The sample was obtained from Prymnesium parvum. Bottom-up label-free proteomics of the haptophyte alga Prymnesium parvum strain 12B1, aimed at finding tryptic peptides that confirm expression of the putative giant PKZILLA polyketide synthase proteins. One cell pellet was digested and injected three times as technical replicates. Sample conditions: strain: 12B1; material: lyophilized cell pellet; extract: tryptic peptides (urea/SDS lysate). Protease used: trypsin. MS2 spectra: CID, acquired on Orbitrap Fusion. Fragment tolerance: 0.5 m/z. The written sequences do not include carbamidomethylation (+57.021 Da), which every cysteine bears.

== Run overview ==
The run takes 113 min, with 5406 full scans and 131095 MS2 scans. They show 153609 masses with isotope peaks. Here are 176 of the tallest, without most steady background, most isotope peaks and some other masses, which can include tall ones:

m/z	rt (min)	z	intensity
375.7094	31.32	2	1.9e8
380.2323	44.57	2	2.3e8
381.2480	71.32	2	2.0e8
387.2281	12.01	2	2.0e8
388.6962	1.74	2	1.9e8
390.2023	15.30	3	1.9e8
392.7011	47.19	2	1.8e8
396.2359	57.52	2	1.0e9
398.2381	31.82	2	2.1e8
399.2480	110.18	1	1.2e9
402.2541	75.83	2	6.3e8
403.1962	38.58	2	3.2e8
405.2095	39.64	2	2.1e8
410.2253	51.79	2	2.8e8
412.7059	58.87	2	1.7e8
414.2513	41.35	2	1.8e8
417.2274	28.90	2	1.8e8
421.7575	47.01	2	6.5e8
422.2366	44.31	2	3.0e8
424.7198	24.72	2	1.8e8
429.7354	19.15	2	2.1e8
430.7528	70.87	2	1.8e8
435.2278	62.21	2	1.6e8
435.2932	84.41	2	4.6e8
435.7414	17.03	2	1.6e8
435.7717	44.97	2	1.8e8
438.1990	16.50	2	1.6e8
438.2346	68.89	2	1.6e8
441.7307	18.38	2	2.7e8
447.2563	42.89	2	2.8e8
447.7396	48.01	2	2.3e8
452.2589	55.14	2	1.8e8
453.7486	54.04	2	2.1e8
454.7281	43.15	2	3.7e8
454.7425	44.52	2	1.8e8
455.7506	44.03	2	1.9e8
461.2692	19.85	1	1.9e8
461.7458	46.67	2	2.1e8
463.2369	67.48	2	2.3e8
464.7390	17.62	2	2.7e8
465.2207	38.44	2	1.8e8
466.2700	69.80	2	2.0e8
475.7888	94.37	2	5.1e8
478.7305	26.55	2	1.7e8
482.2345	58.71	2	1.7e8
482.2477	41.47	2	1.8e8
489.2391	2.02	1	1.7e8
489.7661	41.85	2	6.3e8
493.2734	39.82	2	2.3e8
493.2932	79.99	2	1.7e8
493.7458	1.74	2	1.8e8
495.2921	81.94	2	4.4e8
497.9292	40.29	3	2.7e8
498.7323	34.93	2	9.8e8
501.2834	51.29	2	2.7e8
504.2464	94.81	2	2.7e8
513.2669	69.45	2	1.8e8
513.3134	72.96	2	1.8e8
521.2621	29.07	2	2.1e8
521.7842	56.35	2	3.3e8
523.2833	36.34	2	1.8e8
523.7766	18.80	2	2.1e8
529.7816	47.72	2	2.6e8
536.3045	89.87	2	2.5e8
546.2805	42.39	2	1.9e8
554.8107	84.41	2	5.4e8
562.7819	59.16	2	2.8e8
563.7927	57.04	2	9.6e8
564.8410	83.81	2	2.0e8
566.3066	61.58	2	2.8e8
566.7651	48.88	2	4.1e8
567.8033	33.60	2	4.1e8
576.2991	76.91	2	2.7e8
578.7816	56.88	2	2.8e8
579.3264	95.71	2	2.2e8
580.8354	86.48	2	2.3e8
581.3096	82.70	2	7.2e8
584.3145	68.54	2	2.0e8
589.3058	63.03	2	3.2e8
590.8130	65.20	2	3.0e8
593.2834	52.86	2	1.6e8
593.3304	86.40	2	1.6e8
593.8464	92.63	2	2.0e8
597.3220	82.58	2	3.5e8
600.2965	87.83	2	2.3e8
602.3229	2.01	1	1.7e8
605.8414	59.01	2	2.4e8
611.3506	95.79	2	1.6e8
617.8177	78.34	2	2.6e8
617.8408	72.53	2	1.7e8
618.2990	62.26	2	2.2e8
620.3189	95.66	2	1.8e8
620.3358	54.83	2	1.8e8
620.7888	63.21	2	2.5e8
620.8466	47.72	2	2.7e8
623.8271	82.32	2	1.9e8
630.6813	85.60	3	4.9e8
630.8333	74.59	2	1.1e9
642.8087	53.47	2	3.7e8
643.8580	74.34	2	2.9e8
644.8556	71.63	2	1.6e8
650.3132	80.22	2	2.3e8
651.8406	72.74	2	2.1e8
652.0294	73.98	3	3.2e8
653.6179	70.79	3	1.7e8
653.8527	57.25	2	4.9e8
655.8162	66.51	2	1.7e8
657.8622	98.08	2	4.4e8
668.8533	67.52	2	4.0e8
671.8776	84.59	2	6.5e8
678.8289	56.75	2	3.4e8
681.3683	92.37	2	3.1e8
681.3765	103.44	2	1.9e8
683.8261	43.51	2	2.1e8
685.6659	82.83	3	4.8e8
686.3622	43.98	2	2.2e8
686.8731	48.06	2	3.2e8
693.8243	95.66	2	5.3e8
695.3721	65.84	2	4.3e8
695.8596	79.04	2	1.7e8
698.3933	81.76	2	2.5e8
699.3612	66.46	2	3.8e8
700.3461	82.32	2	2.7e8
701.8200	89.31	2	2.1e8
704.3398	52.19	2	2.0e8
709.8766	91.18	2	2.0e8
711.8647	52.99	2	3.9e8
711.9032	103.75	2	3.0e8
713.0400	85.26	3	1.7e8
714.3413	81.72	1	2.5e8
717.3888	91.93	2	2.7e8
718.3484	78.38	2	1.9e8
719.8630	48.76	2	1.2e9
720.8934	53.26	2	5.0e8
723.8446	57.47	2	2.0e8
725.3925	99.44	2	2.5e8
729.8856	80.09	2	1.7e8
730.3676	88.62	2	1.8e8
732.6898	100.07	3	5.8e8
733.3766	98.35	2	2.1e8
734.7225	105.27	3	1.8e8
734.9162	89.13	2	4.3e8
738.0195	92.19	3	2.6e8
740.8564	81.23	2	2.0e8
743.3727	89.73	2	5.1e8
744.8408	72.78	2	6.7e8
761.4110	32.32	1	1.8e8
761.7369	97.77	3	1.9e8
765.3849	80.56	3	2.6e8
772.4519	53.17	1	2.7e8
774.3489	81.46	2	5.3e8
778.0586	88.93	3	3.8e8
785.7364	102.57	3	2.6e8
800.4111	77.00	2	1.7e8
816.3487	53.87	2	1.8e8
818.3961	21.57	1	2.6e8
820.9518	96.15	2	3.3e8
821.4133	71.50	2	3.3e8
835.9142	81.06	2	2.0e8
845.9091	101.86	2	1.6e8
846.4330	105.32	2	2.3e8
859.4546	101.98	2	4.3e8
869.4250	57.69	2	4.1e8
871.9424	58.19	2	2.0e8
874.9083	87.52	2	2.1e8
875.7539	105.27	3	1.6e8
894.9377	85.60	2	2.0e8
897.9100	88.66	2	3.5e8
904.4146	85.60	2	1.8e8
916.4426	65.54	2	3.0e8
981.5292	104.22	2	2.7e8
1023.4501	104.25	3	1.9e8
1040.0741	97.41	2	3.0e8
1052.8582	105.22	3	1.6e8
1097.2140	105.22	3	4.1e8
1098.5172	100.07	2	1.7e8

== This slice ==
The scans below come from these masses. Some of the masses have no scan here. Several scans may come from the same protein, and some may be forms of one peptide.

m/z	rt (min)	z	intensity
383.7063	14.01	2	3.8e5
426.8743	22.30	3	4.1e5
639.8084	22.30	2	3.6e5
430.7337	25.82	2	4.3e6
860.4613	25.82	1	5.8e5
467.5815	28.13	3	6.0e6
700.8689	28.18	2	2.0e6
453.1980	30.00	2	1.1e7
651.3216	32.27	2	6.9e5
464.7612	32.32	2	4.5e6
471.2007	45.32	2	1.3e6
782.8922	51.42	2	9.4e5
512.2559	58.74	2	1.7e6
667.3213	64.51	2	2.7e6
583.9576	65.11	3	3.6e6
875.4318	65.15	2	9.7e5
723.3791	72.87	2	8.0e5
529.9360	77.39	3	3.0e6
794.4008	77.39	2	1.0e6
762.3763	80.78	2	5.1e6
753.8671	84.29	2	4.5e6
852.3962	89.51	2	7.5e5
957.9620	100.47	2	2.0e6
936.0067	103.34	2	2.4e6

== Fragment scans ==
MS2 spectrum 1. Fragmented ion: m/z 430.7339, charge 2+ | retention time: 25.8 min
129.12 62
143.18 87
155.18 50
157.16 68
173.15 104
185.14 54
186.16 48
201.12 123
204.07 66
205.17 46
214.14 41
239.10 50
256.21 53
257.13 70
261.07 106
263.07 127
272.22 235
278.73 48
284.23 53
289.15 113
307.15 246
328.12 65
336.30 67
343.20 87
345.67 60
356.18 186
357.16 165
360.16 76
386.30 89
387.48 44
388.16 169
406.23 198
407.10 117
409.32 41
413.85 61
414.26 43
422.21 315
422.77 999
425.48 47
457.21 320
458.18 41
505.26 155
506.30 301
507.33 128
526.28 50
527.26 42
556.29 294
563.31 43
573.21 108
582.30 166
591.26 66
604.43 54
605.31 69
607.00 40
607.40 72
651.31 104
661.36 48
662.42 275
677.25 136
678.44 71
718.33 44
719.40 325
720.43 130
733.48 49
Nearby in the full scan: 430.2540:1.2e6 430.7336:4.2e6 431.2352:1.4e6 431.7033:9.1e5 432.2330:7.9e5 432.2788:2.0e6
Explained peaks: y2 204.07, y4 406.23, y5 505.26, y6 604.43, y7 718.33, b2 143.18, b3 257.13, b4 356.18, b6 526.28, y1-H2O 129.12, b3-H2O 239.10, p-H2O(2+) 422.21
Proposed peptide: AANVVAMGK
Confidence: fairly confident
Not ruled out: -

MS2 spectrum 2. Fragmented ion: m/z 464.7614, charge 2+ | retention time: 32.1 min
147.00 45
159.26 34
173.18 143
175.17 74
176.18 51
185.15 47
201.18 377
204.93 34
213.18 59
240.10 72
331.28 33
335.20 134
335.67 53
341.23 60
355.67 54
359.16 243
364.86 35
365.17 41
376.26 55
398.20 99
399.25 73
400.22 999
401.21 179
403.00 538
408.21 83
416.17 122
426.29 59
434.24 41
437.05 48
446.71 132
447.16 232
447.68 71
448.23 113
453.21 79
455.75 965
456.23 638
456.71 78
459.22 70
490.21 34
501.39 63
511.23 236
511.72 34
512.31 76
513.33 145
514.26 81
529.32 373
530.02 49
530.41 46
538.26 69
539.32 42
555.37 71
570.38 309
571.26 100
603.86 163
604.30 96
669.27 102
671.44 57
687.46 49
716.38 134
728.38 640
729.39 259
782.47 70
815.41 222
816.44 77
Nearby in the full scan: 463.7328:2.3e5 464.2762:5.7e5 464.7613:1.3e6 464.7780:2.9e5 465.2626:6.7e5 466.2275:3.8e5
Explained peaks: y1 175.17, y3 400.22, y4 513.33, y5 570.38, y6 671.44, y7 728.38, y8 815.41, y8(2+) 408.21, b2 201.18, b4 359.16, b5 416.17, b6 529.32, b3-H2O 240.10, b4-H2O 341.23, b5-H2O 398.20, b6-H2O 511.23, a2 173.18, p-H2O(2+) 455.75, y3 isotope 401.21, y5 isotope 571.26, y7 isotope 729.39, y8 isotope 816.44
Proposed peptide: ISGTGLPQR
Confidence: confident
Not ruled out: -

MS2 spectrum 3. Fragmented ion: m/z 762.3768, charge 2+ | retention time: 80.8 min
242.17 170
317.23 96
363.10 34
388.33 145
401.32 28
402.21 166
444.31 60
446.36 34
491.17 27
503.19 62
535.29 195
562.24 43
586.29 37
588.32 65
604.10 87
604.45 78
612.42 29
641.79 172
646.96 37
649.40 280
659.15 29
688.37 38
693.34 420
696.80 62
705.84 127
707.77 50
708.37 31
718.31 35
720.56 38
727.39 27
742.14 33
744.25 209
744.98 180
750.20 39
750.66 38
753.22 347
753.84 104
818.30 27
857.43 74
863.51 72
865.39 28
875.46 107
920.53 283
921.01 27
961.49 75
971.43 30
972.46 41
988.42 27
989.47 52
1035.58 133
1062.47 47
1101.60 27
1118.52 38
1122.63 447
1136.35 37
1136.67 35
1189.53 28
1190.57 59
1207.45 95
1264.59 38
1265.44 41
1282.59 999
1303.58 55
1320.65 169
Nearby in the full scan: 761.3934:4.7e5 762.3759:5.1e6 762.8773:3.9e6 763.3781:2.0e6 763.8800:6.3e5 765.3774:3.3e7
Explained peaks: y3 317.23, y4 388.33, y5 535.29, y6 649.40, y8 863.51, y9 920.53, y10 1035.58, y11 1122.63, y12 1282.59, y12(2+) 641.79, y13(2+) 705.84, b2 242.17, b3 402.21, b5 604.10, b8 875.46, b9 989.47, b10 1136.67, b11 1207.45, b12 1320.65, y12-H2O 1264.59, b5-H2O 586.29, b7-H2O 744.25, b8-H2O 857.43, b9-H2O 971.43, b9-NH3 972.46, b10-H2O 1118.52, b11-H2O 1189.53, b11-NH3 1190.57, b12-NH3 1303.58, a9 961.49, p-H2O(2+) 753.22
Proposed peptide: IQCSDGTLNFALGK
Confidence: confident
Not ruled out: -

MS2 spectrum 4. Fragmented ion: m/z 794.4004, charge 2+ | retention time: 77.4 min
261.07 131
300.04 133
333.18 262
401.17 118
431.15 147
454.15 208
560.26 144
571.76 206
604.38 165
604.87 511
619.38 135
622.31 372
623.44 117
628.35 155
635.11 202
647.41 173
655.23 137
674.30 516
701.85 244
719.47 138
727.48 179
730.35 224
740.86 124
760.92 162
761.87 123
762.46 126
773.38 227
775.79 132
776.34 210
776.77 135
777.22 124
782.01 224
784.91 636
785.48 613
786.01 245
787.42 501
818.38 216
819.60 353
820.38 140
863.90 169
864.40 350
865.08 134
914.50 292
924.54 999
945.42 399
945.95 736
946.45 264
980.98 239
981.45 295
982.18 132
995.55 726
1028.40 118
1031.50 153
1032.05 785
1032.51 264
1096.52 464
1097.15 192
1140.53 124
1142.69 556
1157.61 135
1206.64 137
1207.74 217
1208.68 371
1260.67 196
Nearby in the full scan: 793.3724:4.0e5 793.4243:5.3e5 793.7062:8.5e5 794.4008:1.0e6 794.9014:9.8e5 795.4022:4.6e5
Explained peaks: y3 431.15, y4 560.26, y5 674.30, y6 787.42, y7 924.54, y8 995.55, y9 1142.69, y10(2+) 628.35, y11(2+) 701.85, b3 333.18, b8 914.50, b10 1157.61, b6-NH3 647.41, b10-NH3 1140.53, p-H2O(2+) 784.91
Proposed peptide: ANFLFAHLNEQQR
Confidence: confident
Not ruled out: -

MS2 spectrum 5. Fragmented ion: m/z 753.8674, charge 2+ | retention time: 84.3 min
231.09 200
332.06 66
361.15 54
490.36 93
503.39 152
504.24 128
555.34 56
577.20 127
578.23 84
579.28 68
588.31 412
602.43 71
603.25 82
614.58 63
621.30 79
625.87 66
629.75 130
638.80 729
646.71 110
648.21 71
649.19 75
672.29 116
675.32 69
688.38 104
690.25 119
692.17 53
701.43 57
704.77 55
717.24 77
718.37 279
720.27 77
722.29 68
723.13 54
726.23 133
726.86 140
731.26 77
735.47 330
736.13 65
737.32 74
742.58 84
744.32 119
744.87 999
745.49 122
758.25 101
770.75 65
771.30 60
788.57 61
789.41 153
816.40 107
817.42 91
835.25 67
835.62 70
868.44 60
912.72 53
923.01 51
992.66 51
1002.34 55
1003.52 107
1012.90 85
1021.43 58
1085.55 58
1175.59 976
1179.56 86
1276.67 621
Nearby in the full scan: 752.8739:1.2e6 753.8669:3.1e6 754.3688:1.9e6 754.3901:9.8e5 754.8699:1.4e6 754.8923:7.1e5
Explained peaks: y3 361.15, y4 490.36, y5 621.30, y10 1175.59, y10(2+) 588.31, y11 1276.67, y11(2+) 638.80, b2 231.09, b3 332.06, b6 672.29, y5-H2O 603.25, b8-H2O 868.44, p-H2O(2+) 744.87
Proposed peptide: TETPNETLMELTK
Confidence: confident
Not ruled out: -

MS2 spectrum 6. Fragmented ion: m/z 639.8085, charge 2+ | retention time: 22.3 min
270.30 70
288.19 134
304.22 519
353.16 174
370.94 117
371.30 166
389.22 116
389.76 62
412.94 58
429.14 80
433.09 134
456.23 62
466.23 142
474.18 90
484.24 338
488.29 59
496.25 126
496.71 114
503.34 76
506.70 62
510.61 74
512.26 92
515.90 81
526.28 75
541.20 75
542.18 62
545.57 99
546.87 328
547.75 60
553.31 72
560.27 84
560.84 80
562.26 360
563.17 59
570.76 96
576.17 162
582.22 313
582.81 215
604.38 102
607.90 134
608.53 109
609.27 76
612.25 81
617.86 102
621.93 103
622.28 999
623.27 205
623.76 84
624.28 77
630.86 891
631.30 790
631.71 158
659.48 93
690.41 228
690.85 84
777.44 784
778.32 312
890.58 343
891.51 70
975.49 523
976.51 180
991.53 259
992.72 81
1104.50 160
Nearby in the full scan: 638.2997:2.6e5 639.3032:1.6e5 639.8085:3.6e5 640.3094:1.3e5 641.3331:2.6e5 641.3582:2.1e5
Explained peaks: y2 304.22, y4 562.26, y5 690.41, y6 777.44, y7 890.58, y8 991.53, y8(2+) 496.25, y9(2+) 546.87, y10(2+) 582.22, b3 288.19, b4 389.22, b9 975.49, b10 1104.50, b5-H2O 484.24, p-H2O(2+) 630.86, y4 isotope 563.17, y6 isotope 778.32, y7 isotope 891.51, b9 isotope 976.51, y8 isotope 992.72
Proposed peptide: DATTLSKEEER
Confidence: confident
Not ruled out: -

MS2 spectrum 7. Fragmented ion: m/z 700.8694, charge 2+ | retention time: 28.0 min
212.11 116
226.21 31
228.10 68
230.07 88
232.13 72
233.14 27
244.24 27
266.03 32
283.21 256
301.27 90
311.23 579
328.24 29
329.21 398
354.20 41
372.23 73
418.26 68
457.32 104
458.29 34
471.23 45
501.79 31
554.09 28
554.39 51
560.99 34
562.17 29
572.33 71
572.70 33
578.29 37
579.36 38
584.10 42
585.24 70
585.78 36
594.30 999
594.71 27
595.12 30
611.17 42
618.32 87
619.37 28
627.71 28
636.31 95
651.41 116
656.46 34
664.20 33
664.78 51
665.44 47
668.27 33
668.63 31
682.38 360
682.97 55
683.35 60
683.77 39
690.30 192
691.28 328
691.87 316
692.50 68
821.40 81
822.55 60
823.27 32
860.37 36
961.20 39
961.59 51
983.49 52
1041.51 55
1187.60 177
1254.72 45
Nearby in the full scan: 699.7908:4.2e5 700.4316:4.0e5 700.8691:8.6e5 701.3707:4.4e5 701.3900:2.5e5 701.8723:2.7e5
Explained peaks: y4 418.26, y6 618.32, y8 860.37, y9 961.59, y11 1187.60, y11(2+) 594.30, y12(2+) 651.41, b3 311.23, b9 983.49, b12 1254.72, a3 283.21, p-H2O(2+) 691.87, y6 isotope 619.37
Proposed peptide: VNPETNKAESALK
Confidence: confident
Not ruled out: -

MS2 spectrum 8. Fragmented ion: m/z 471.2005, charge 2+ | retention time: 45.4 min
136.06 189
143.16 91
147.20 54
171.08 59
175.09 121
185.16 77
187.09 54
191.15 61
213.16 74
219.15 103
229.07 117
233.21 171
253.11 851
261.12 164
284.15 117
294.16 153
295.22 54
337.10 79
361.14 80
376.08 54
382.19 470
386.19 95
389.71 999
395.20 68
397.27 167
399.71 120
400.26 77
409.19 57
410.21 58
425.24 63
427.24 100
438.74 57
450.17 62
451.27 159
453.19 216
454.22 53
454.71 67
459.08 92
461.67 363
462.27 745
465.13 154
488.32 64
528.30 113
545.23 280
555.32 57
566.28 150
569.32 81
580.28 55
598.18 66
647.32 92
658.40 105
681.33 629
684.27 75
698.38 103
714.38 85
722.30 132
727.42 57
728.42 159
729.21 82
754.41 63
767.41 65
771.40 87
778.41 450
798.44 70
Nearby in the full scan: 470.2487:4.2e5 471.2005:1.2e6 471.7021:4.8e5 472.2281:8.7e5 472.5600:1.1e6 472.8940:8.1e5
Explained peaks: y1 175.09, y3 451.27, y4 566.28, y5 681.33, y6 778.41, y6(2+) 389.71, b2 261.12, b3 376.08, b6 767.41, a2 233.21, p-H2O(2+) 462.27
Proposed peptide: YPDDFER
Confidence: confident
Not ruled out: -

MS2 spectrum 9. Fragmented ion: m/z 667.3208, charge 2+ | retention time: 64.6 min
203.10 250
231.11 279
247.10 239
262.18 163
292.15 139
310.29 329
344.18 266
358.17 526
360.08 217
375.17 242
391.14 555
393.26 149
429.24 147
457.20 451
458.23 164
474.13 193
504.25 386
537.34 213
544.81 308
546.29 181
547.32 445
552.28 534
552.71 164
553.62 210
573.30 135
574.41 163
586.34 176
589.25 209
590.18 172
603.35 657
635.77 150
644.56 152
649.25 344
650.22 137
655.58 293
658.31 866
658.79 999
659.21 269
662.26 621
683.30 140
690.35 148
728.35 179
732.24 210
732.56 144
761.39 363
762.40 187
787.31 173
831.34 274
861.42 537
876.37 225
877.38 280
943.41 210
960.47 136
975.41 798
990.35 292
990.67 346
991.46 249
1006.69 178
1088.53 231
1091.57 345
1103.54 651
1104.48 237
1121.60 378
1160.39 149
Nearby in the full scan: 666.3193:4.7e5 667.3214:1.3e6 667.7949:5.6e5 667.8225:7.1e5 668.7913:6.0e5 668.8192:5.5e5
Explained peaks: y2 262.18, y3 391.14, y5 547.32, y6 662.26, y7 761.39, y8 876.37, y9 990.35, y10 1103.54, y10(2+) 552.28, b2 231.11, b3 344.18, b4 458.23, b5 573.30, b7 787.31, b9 943.41, a2 203.10, p-H2O(2+) 658.79, y7 isotope 762.40, y10 isotope 1104.48
Proposed peptide: MVLNDVDGVESR
Confidence: confident
Not ruled out: -

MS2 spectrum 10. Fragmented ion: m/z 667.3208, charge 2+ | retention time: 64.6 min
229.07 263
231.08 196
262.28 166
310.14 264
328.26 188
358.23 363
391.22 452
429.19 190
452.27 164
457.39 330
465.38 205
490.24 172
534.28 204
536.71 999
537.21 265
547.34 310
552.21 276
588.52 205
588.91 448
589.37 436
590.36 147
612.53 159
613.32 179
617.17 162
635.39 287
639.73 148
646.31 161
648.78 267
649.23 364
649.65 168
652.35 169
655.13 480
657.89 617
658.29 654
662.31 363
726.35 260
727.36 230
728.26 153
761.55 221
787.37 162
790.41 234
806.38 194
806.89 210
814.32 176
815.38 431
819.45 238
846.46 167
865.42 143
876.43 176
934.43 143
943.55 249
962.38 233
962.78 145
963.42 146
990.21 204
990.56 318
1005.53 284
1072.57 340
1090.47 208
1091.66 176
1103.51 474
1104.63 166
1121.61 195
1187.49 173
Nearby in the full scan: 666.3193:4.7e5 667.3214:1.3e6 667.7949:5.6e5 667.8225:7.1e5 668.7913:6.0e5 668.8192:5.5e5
Same precursor as scan 9 and at about the same time. Shared peaks include that scan's y2, y3, y5, y6, y7, y8, y9 and y10.
Explained peaks: y2 262.28, y3 391.22, y4 490.24, y5 547.34, y6 662.31, y7 761.55, y8 876.43, y9 990.56, y10 1103.51, b2 231.08, b7 787.37, b9 943.55, b10 1072.57, p-H2O(2+) 658.29, y10 isotope 1104.63
Proposed peptide: MVLNDVDGVESR
Confidence: confident
Not ruled out: -

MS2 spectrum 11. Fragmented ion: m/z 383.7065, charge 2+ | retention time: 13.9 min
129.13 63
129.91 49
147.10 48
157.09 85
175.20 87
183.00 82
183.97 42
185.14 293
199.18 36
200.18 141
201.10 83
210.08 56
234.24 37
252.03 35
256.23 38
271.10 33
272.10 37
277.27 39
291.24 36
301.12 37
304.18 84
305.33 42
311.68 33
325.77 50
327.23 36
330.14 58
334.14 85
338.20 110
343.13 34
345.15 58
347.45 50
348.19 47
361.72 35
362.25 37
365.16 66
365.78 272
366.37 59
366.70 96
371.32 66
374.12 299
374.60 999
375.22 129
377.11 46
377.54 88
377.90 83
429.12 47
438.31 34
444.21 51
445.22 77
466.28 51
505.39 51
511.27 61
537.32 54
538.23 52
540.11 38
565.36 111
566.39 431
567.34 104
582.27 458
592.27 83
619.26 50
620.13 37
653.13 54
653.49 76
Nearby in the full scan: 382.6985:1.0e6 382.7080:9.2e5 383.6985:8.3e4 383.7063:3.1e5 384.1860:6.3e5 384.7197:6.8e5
Explained peaks: y1 147.10, y3 291.24, y4 348.19, y5 511.27, y6 582.27, b2 185.14, y1-H2O 129.13, y6-NH3 565.36, a2 157.09, p-H2O(2+) 374.60
Proposed peptide: IAAYGSGK
Confidence: fairly confident
Not ruled out: -

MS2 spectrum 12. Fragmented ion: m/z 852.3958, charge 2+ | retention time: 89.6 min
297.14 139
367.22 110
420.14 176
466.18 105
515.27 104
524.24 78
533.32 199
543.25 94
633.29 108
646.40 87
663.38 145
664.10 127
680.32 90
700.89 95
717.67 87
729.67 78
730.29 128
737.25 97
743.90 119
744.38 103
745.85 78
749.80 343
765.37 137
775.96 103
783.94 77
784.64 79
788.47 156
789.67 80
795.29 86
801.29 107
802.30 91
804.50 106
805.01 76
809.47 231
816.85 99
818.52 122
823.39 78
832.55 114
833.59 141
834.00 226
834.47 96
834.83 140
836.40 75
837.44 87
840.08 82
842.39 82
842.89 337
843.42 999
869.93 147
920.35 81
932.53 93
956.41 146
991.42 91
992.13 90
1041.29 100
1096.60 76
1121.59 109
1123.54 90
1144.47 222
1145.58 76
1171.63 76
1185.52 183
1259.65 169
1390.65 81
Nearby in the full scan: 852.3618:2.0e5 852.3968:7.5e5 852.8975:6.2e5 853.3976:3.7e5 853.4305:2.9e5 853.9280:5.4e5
Explained peaks: y4 420.14, y5 533.32, y6 646.40, y7 809.47, y8 956.41, y10 1144.47, y11 1259.65, y12 1390.65, y14(2+) 788.47, b10 1171.63, y5-H2O 515.27, b3-NH3 297.14, b5-NH3 543.25, b7-H2O 730.29, b9-NH3 1041.29, p-H2O(2+) 843.42, y10 isotope 1145.58
Proposed peptide: QGQMDSTFYIISEGK
Confidence: confident
Not ruled out: -

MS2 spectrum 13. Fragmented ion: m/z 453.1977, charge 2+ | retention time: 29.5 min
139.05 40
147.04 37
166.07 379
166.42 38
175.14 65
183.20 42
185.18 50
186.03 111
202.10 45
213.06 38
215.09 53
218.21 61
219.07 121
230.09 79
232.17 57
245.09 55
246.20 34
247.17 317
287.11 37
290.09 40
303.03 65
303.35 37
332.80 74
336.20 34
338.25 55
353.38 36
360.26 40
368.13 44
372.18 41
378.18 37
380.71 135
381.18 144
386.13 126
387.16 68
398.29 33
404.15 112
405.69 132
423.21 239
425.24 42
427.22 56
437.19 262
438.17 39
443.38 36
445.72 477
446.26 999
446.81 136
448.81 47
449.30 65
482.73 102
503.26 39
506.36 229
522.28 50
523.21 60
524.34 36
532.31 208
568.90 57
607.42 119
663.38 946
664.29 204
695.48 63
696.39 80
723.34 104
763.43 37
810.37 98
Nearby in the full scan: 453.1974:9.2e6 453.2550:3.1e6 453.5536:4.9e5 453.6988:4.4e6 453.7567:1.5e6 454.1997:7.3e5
Explained peaks: none
Proposed peptide: no reliable match

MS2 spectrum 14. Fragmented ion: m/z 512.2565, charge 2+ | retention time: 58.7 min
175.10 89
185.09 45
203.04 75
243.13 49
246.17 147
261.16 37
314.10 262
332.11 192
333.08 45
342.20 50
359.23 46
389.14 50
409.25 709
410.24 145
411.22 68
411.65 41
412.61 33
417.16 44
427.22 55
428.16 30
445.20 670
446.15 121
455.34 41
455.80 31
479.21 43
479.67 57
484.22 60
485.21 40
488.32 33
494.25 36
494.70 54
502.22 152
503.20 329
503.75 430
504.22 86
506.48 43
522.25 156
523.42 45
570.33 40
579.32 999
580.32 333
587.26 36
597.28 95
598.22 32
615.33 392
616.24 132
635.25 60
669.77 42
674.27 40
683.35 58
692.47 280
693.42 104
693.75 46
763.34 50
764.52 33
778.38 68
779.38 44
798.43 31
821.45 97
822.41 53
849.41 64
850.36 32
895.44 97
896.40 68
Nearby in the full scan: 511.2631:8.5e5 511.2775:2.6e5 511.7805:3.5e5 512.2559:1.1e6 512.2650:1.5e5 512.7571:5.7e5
Explained peaks: y2 246.17, y3 409.25, y4 522.25, y5 579.32, y6 692.47, y7 821.45, b2 203.04, b3 332.11, b4 445.20, b5 502.22, b6 615.33, b7 778.38, b8 849.41, b2-H2O 185.09, b3-H2O 314.10, b4-H2O 427.22, b5-H2O 484.22, b6-H2O 597.28, a4 417.16, y1 or a2 175.10, p-H2O(2+) 503.20, y3 isotope 410.24, b4 isotope 446.15, y4 isotope 523.42, y5 isotope 580.32, b6-H2O isotope 598.22, b6 isotope 616.24, y6 isotope 693.42, b7 isotope 779.38, y7 isotope 822.41, b8 isotope 850.36
Proposed peptide: DSELGIYAR
Confidence: confident
Not ruled out: -

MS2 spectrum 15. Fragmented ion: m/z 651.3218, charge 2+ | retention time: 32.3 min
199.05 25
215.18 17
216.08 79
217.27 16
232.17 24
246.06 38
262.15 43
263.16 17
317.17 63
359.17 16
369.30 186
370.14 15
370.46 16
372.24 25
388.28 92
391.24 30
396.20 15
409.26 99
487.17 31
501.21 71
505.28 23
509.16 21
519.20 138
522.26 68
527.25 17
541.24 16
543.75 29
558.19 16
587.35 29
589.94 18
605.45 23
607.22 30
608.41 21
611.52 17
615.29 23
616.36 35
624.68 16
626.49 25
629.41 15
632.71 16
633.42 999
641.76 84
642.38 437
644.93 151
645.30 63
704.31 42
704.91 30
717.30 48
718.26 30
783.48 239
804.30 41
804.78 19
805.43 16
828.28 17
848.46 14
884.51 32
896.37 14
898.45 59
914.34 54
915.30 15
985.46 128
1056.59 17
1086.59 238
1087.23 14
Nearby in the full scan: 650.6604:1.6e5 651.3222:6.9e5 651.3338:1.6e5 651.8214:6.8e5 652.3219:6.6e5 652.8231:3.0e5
Explained peaks: y2 246.06, y4 388.28, y8 783.48, y9 898.45, y11 1086.59, y11(2+) 543.75, b2 216.08, b5 519.20, b6 616.36, b9 914.34, b2-NH3 199.05, y10 or b10 985.46, p-H2O(2+) 642.38, b9 isotope 915.30
Proposed peptide: SQTSDPNAIAAAR
Confidence: confident
Not ruled out: -

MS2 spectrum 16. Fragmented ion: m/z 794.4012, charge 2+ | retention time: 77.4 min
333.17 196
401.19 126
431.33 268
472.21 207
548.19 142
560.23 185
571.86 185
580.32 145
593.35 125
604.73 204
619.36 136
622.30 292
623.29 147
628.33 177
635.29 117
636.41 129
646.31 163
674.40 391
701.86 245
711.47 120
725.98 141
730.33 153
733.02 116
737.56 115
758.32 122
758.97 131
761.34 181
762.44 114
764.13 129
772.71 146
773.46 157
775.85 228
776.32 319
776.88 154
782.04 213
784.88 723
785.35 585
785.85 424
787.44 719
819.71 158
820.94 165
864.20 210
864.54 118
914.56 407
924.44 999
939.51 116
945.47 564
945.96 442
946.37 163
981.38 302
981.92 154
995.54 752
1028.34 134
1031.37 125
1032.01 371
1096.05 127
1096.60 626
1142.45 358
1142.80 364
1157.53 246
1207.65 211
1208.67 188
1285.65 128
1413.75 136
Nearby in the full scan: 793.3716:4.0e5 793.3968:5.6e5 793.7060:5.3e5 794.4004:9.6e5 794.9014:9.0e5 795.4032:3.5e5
The same precursor as scan 4 and at about the same time. Shared peaks include that scan's y4, y5, y6, y7, y8, y9, y10(2+) and y11(2+).
Explained peaks: y3 431.33, y4 560.23, y5 674.40, y6 787.44, y7 924.44, y8 995.54, y9 1142.80, y9(2+) 571.86, y10(2+) 628.33, y11(2+) 701.86, y12(2+) 758.97, b3 333.17, b5 593.35, b8 914.56, b10 1157.53, b11 1285.65, b12 1413.75, b6-H2O 646.31, p-H2O(2+) 785.35
Proposed peptide: ANFLFAHLNEQQR
Confidence: confident
Not ruled out: -

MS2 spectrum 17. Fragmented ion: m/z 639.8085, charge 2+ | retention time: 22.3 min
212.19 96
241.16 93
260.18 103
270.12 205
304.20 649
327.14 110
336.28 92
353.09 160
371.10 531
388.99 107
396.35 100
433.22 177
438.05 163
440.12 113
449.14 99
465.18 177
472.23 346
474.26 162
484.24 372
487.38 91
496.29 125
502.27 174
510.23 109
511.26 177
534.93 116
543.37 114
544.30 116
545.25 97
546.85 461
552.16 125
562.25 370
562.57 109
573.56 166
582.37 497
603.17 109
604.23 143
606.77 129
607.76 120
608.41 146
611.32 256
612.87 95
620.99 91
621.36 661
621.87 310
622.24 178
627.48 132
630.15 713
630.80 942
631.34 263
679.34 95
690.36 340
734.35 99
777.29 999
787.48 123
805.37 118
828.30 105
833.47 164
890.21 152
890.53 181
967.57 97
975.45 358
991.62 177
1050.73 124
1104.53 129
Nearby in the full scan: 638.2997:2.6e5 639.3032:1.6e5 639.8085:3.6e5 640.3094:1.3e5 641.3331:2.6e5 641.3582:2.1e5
Same precursor as scan 6 and at about the same time. Shared peaks include scan 6's y4, y5, y6, y7, y8, y8(2+), y9(2+) and y10(2+).
Explained peaks: y2 304.20, y3 433.22, y4 562.25, y5 690.36, y6 777.29, y7 890.53, y8 991.62, y8(2+) 496.29, y9(2+) 546.85, y10(2+) 582.37, b5 502.27, b9 975.45, b10 1104.53, y4-H2O 544.30, b3-H2O 270.12, b4-H2O 371.10, b5-H2O 484.24, a3 260.18, a5 474.26, p-H2O(2+) 630.80
Proposed peptide: DATTLSKEEER
Confidence: confident
Not ruled out: -

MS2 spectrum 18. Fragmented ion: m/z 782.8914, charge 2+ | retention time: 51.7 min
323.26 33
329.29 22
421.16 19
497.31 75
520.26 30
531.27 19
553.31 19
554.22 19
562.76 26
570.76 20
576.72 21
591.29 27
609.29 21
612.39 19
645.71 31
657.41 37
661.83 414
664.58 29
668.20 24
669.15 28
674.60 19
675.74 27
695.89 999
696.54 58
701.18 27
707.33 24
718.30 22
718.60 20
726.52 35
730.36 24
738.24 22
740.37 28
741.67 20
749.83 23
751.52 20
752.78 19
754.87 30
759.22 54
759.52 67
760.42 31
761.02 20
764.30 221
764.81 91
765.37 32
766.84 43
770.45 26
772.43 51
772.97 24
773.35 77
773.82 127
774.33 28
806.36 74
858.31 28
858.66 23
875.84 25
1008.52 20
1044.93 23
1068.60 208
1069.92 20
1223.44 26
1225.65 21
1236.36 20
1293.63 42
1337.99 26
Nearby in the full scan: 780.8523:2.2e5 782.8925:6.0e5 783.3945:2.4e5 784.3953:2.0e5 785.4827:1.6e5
Explained peaks: y5 591.29, y6 661.83, y7 759.22, y8 858.31, y10 1068.60, y12 1293.63, y13(2+) 695.89, b5 497.31, b7 707.33, b8 806.36, p-H2O(2+) 773.82
Proposed peptide: SSPPQPIVPADAEEK
Confidence: confident
Not ruled out: -

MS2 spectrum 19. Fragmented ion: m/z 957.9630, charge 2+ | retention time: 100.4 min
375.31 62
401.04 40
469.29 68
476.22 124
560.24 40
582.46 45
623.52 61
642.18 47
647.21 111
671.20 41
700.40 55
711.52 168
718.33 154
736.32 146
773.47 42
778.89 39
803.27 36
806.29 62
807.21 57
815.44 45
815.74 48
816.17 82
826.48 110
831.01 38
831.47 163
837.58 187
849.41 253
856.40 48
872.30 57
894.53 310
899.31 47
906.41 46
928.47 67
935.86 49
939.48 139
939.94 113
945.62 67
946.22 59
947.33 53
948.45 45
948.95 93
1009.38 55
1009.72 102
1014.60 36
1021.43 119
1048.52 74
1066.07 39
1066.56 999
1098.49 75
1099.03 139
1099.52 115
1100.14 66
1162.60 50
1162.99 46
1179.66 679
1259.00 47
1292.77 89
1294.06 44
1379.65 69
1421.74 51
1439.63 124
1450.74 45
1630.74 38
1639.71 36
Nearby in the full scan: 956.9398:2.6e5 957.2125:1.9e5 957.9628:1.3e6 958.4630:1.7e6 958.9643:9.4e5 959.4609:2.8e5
Explained peaks: y3 375.31, y4 476.22, y7 837.58, y8 894.53, y9 1009.38, y10 1066.56, y11 1179.66, y12 1292.77, y12(2+) 647.21, y13 1379.65, y14 1450.74, b7 736.32, b8 849.41, b9 906.41, b10 1021.43, b14 1439.63, b16 1639.71, y10-H2O 1048.52, y11-NH3 1162.60, b7-H2O 718.33, b8-H2O 831.47, b14-H2O 1421.74, p-H2O(2+) 948.95
Proposed peptide: FAMDASILGDGPTYTVTR
Confidence: confident
Not ruled out: -

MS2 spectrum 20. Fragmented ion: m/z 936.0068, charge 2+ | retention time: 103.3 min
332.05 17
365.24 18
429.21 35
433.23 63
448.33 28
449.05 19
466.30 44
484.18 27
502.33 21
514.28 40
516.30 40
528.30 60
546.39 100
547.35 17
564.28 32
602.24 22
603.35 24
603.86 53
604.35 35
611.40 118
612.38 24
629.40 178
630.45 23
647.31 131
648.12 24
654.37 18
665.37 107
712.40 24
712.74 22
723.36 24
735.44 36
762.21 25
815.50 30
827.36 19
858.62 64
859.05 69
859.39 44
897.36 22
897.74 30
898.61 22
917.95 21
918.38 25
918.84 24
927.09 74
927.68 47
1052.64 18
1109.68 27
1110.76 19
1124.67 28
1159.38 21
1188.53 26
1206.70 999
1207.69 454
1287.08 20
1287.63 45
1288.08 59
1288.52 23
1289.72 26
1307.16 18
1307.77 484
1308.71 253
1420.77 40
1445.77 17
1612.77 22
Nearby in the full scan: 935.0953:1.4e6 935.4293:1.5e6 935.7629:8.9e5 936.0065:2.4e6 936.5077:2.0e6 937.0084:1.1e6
Explained peaks: y4 502.33, y6 712.40, y11 1109.68, y12 1206.70, y12(2+) 603.86, y13 1307.77, y14 1420.77, b5 564.28, b6 665.37, y13-H2O 1289.72, b4-H2O 433.23, b6-H2O 647.31, b5-H2O or y11-H2O(2+) 546.39, p-H2O(2+) 927.09, b6-H2O isotope 648.12, y11 isotope 1110.76, y12 isotope 1207.69, y13 isotope 1308.71
Proposed peptide: YSVTITPPDGGAPIEILK
Confidence: fairly confident
Not ruled out: -

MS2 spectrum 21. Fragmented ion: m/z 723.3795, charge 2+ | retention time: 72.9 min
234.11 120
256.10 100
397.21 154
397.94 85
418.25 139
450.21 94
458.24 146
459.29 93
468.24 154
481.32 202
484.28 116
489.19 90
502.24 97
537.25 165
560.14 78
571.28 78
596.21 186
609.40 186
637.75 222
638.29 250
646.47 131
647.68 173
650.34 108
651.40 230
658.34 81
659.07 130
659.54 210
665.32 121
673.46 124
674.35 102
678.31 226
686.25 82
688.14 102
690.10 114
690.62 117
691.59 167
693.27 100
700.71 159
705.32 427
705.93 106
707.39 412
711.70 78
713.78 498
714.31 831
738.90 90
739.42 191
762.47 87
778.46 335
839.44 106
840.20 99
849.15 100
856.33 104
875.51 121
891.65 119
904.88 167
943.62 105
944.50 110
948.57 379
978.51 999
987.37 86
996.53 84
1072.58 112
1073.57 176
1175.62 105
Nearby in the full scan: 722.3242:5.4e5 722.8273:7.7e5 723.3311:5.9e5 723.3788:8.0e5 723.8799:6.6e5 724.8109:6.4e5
Explained peaks: y2 234.11, y4 450.21, y5 537.25, y6 650.34, y7 707.39, y8 778.46, y10 948.57, y12 1175.62, y14(2+) 659.54, b9 739.42, b12 996.53, b6-NH3 481.32, b8-NH3 651.40, b12-H2O 978.51, y9 or b11-H2O 891.65, p-H2O(2+) 714.31
Proposed peptide: GAAANLGLAGLSDTSK
Confidence: confident
Not ruled out: -

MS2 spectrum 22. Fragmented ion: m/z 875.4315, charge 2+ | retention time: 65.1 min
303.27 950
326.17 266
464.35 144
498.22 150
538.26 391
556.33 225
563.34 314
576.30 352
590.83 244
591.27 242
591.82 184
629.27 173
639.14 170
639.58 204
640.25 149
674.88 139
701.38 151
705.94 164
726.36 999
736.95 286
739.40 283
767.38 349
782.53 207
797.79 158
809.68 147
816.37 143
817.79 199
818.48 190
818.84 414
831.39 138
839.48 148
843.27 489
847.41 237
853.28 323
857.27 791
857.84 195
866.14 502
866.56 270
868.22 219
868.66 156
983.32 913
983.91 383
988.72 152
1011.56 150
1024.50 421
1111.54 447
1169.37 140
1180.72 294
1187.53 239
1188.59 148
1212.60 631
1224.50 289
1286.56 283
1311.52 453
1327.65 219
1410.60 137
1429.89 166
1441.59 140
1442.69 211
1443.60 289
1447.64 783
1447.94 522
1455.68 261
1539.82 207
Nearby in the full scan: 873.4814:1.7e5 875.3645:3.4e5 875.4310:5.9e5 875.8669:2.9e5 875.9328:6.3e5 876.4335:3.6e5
Explained peaks: y2 303.27, y5 576.30, y6 739.40, y7 868.22, y8 983.32, y9 1111.54, y9(2+) 556.33, y10 1224.50, y11 1311.52, y12 1410.60, y12(2+) 705.94, y13 1539.82, y14(2+) 818.84, b6 639.58, b7 767.38, b9 1011.56, b13 1447.64, a5 498.22, p-H2O(2+) 866.14
Proposed peptide: LPEVSLKDEYTGDQR
Confidence: confident
Not ruled out: -

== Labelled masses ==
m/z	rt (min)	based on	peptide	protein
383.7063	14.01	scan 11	IAAYGSGK	PH domain-containing protein (A0AB34K1P2)
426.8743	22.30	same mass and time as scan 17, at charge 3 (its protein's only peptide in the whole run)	DATTLSKEEER	PSI-J (A0AB34J6Q2) (rests on one peptide)
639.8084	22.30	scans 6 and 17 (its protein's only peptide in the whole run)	DATTLSKEEER	PSI-J (A0AB34J6Q2) (rests on one peptide)
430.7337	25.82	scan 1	AANVVAMGK	protein-serine/threonine phosphatase (A0AB34K651)
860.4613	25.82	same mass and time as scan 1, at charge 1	AANVVAMGK	protein-serine/threonine phosphatase (A0AB34K651)
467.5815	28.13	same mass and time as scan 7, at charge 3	VNPETNKAESALK	Uncharacterized protein (A0AB34IE32)
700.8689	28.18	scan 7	VNPETNKAESALK	Uncharacterized protein (A0AB34IE32)
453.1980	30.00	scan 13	no label	-
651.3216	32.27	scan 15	SQTSDPNAIAAAR	PH domain-containing protein (A0AB34K1P2)
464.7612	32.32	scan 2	ISGTGLPQR	protein-serine/threonine phosphatase (A0AB34K651)
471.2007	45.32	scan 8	YPDDFER	protein-serine/threonine phosphatase (A0AB34K651)
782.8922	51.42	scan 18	SSPPQPIVPADAEEK	Uncharacterized protein (A0AB34IE14)
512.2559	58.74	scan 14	DSELGIYAR	protein-serine/threonine phosphatase (A0AB34K651)
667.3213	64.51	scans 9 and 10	MVLNDVDGVESR	Uncharacterized protein (A0AB34K2G9)
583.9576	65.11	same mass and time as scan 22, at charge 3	LPEVSLKDEYTGDQR	protein-serine/threonine phosphatase (A0AB34K651)
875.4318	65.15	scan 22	LPEVSLKDEYTGDQR	protein-serine/threonine phosphatase (A0AB34K651)
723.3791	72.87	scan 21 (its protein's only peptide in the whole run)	GAAANLGLAGLSDTSK	Uncharacterized protein (A0AB34K536) (rests on one peptide)
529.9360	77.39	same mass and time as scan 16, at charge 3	ANFLFAHLNEQQR	protein-serine/threonine phosphatase (A0AB34K651)
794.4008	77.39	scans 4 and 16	ANFLFAHLNEQQR	protein-serine/threonine phosphatase (A0AB34K651)
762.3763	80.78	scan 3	IQCSDGTLNFALGK	protein-serine/threonine phosphatase (A0AB34K651)
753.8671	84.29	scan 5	TETPNETLMELTK	protein-serine/threonine phosphatase (A0AB34K651)
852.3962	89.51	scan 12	QGQMDSTFYIISEGK	protein-serine/threonine phosphatase (A0AB34K651)
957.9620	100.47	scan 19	FAMDASILGDGPTYTVTR	Uncharacterized protein (A0AB34IZB9)
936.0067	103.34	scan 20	YSVTITPPDGGAPIEILK	protein-serine/threonine phosphatase (A0AB34K651)

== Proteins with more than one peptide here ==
- Scans 1, 2, 3, 4, 5, 8, 12, 14, 16, 20 and 22: 10 peptides of protein-serine/threonine phosphatase (AB1Y20_009579, A0AB34K651). These scans cover residues 79-92, 167-173, 488-500, 536-553, 646-660, 666-678, 694-702, 960-968, 975-983 and 1042-1056 of its 1066 residues.
- Scans 11 and 15: 2 peptides of PH domain-containing protein (AB1Y20_015495, A0AB34K1P2). These scans cover residues 75-82 and 158-170 of its 500 residues.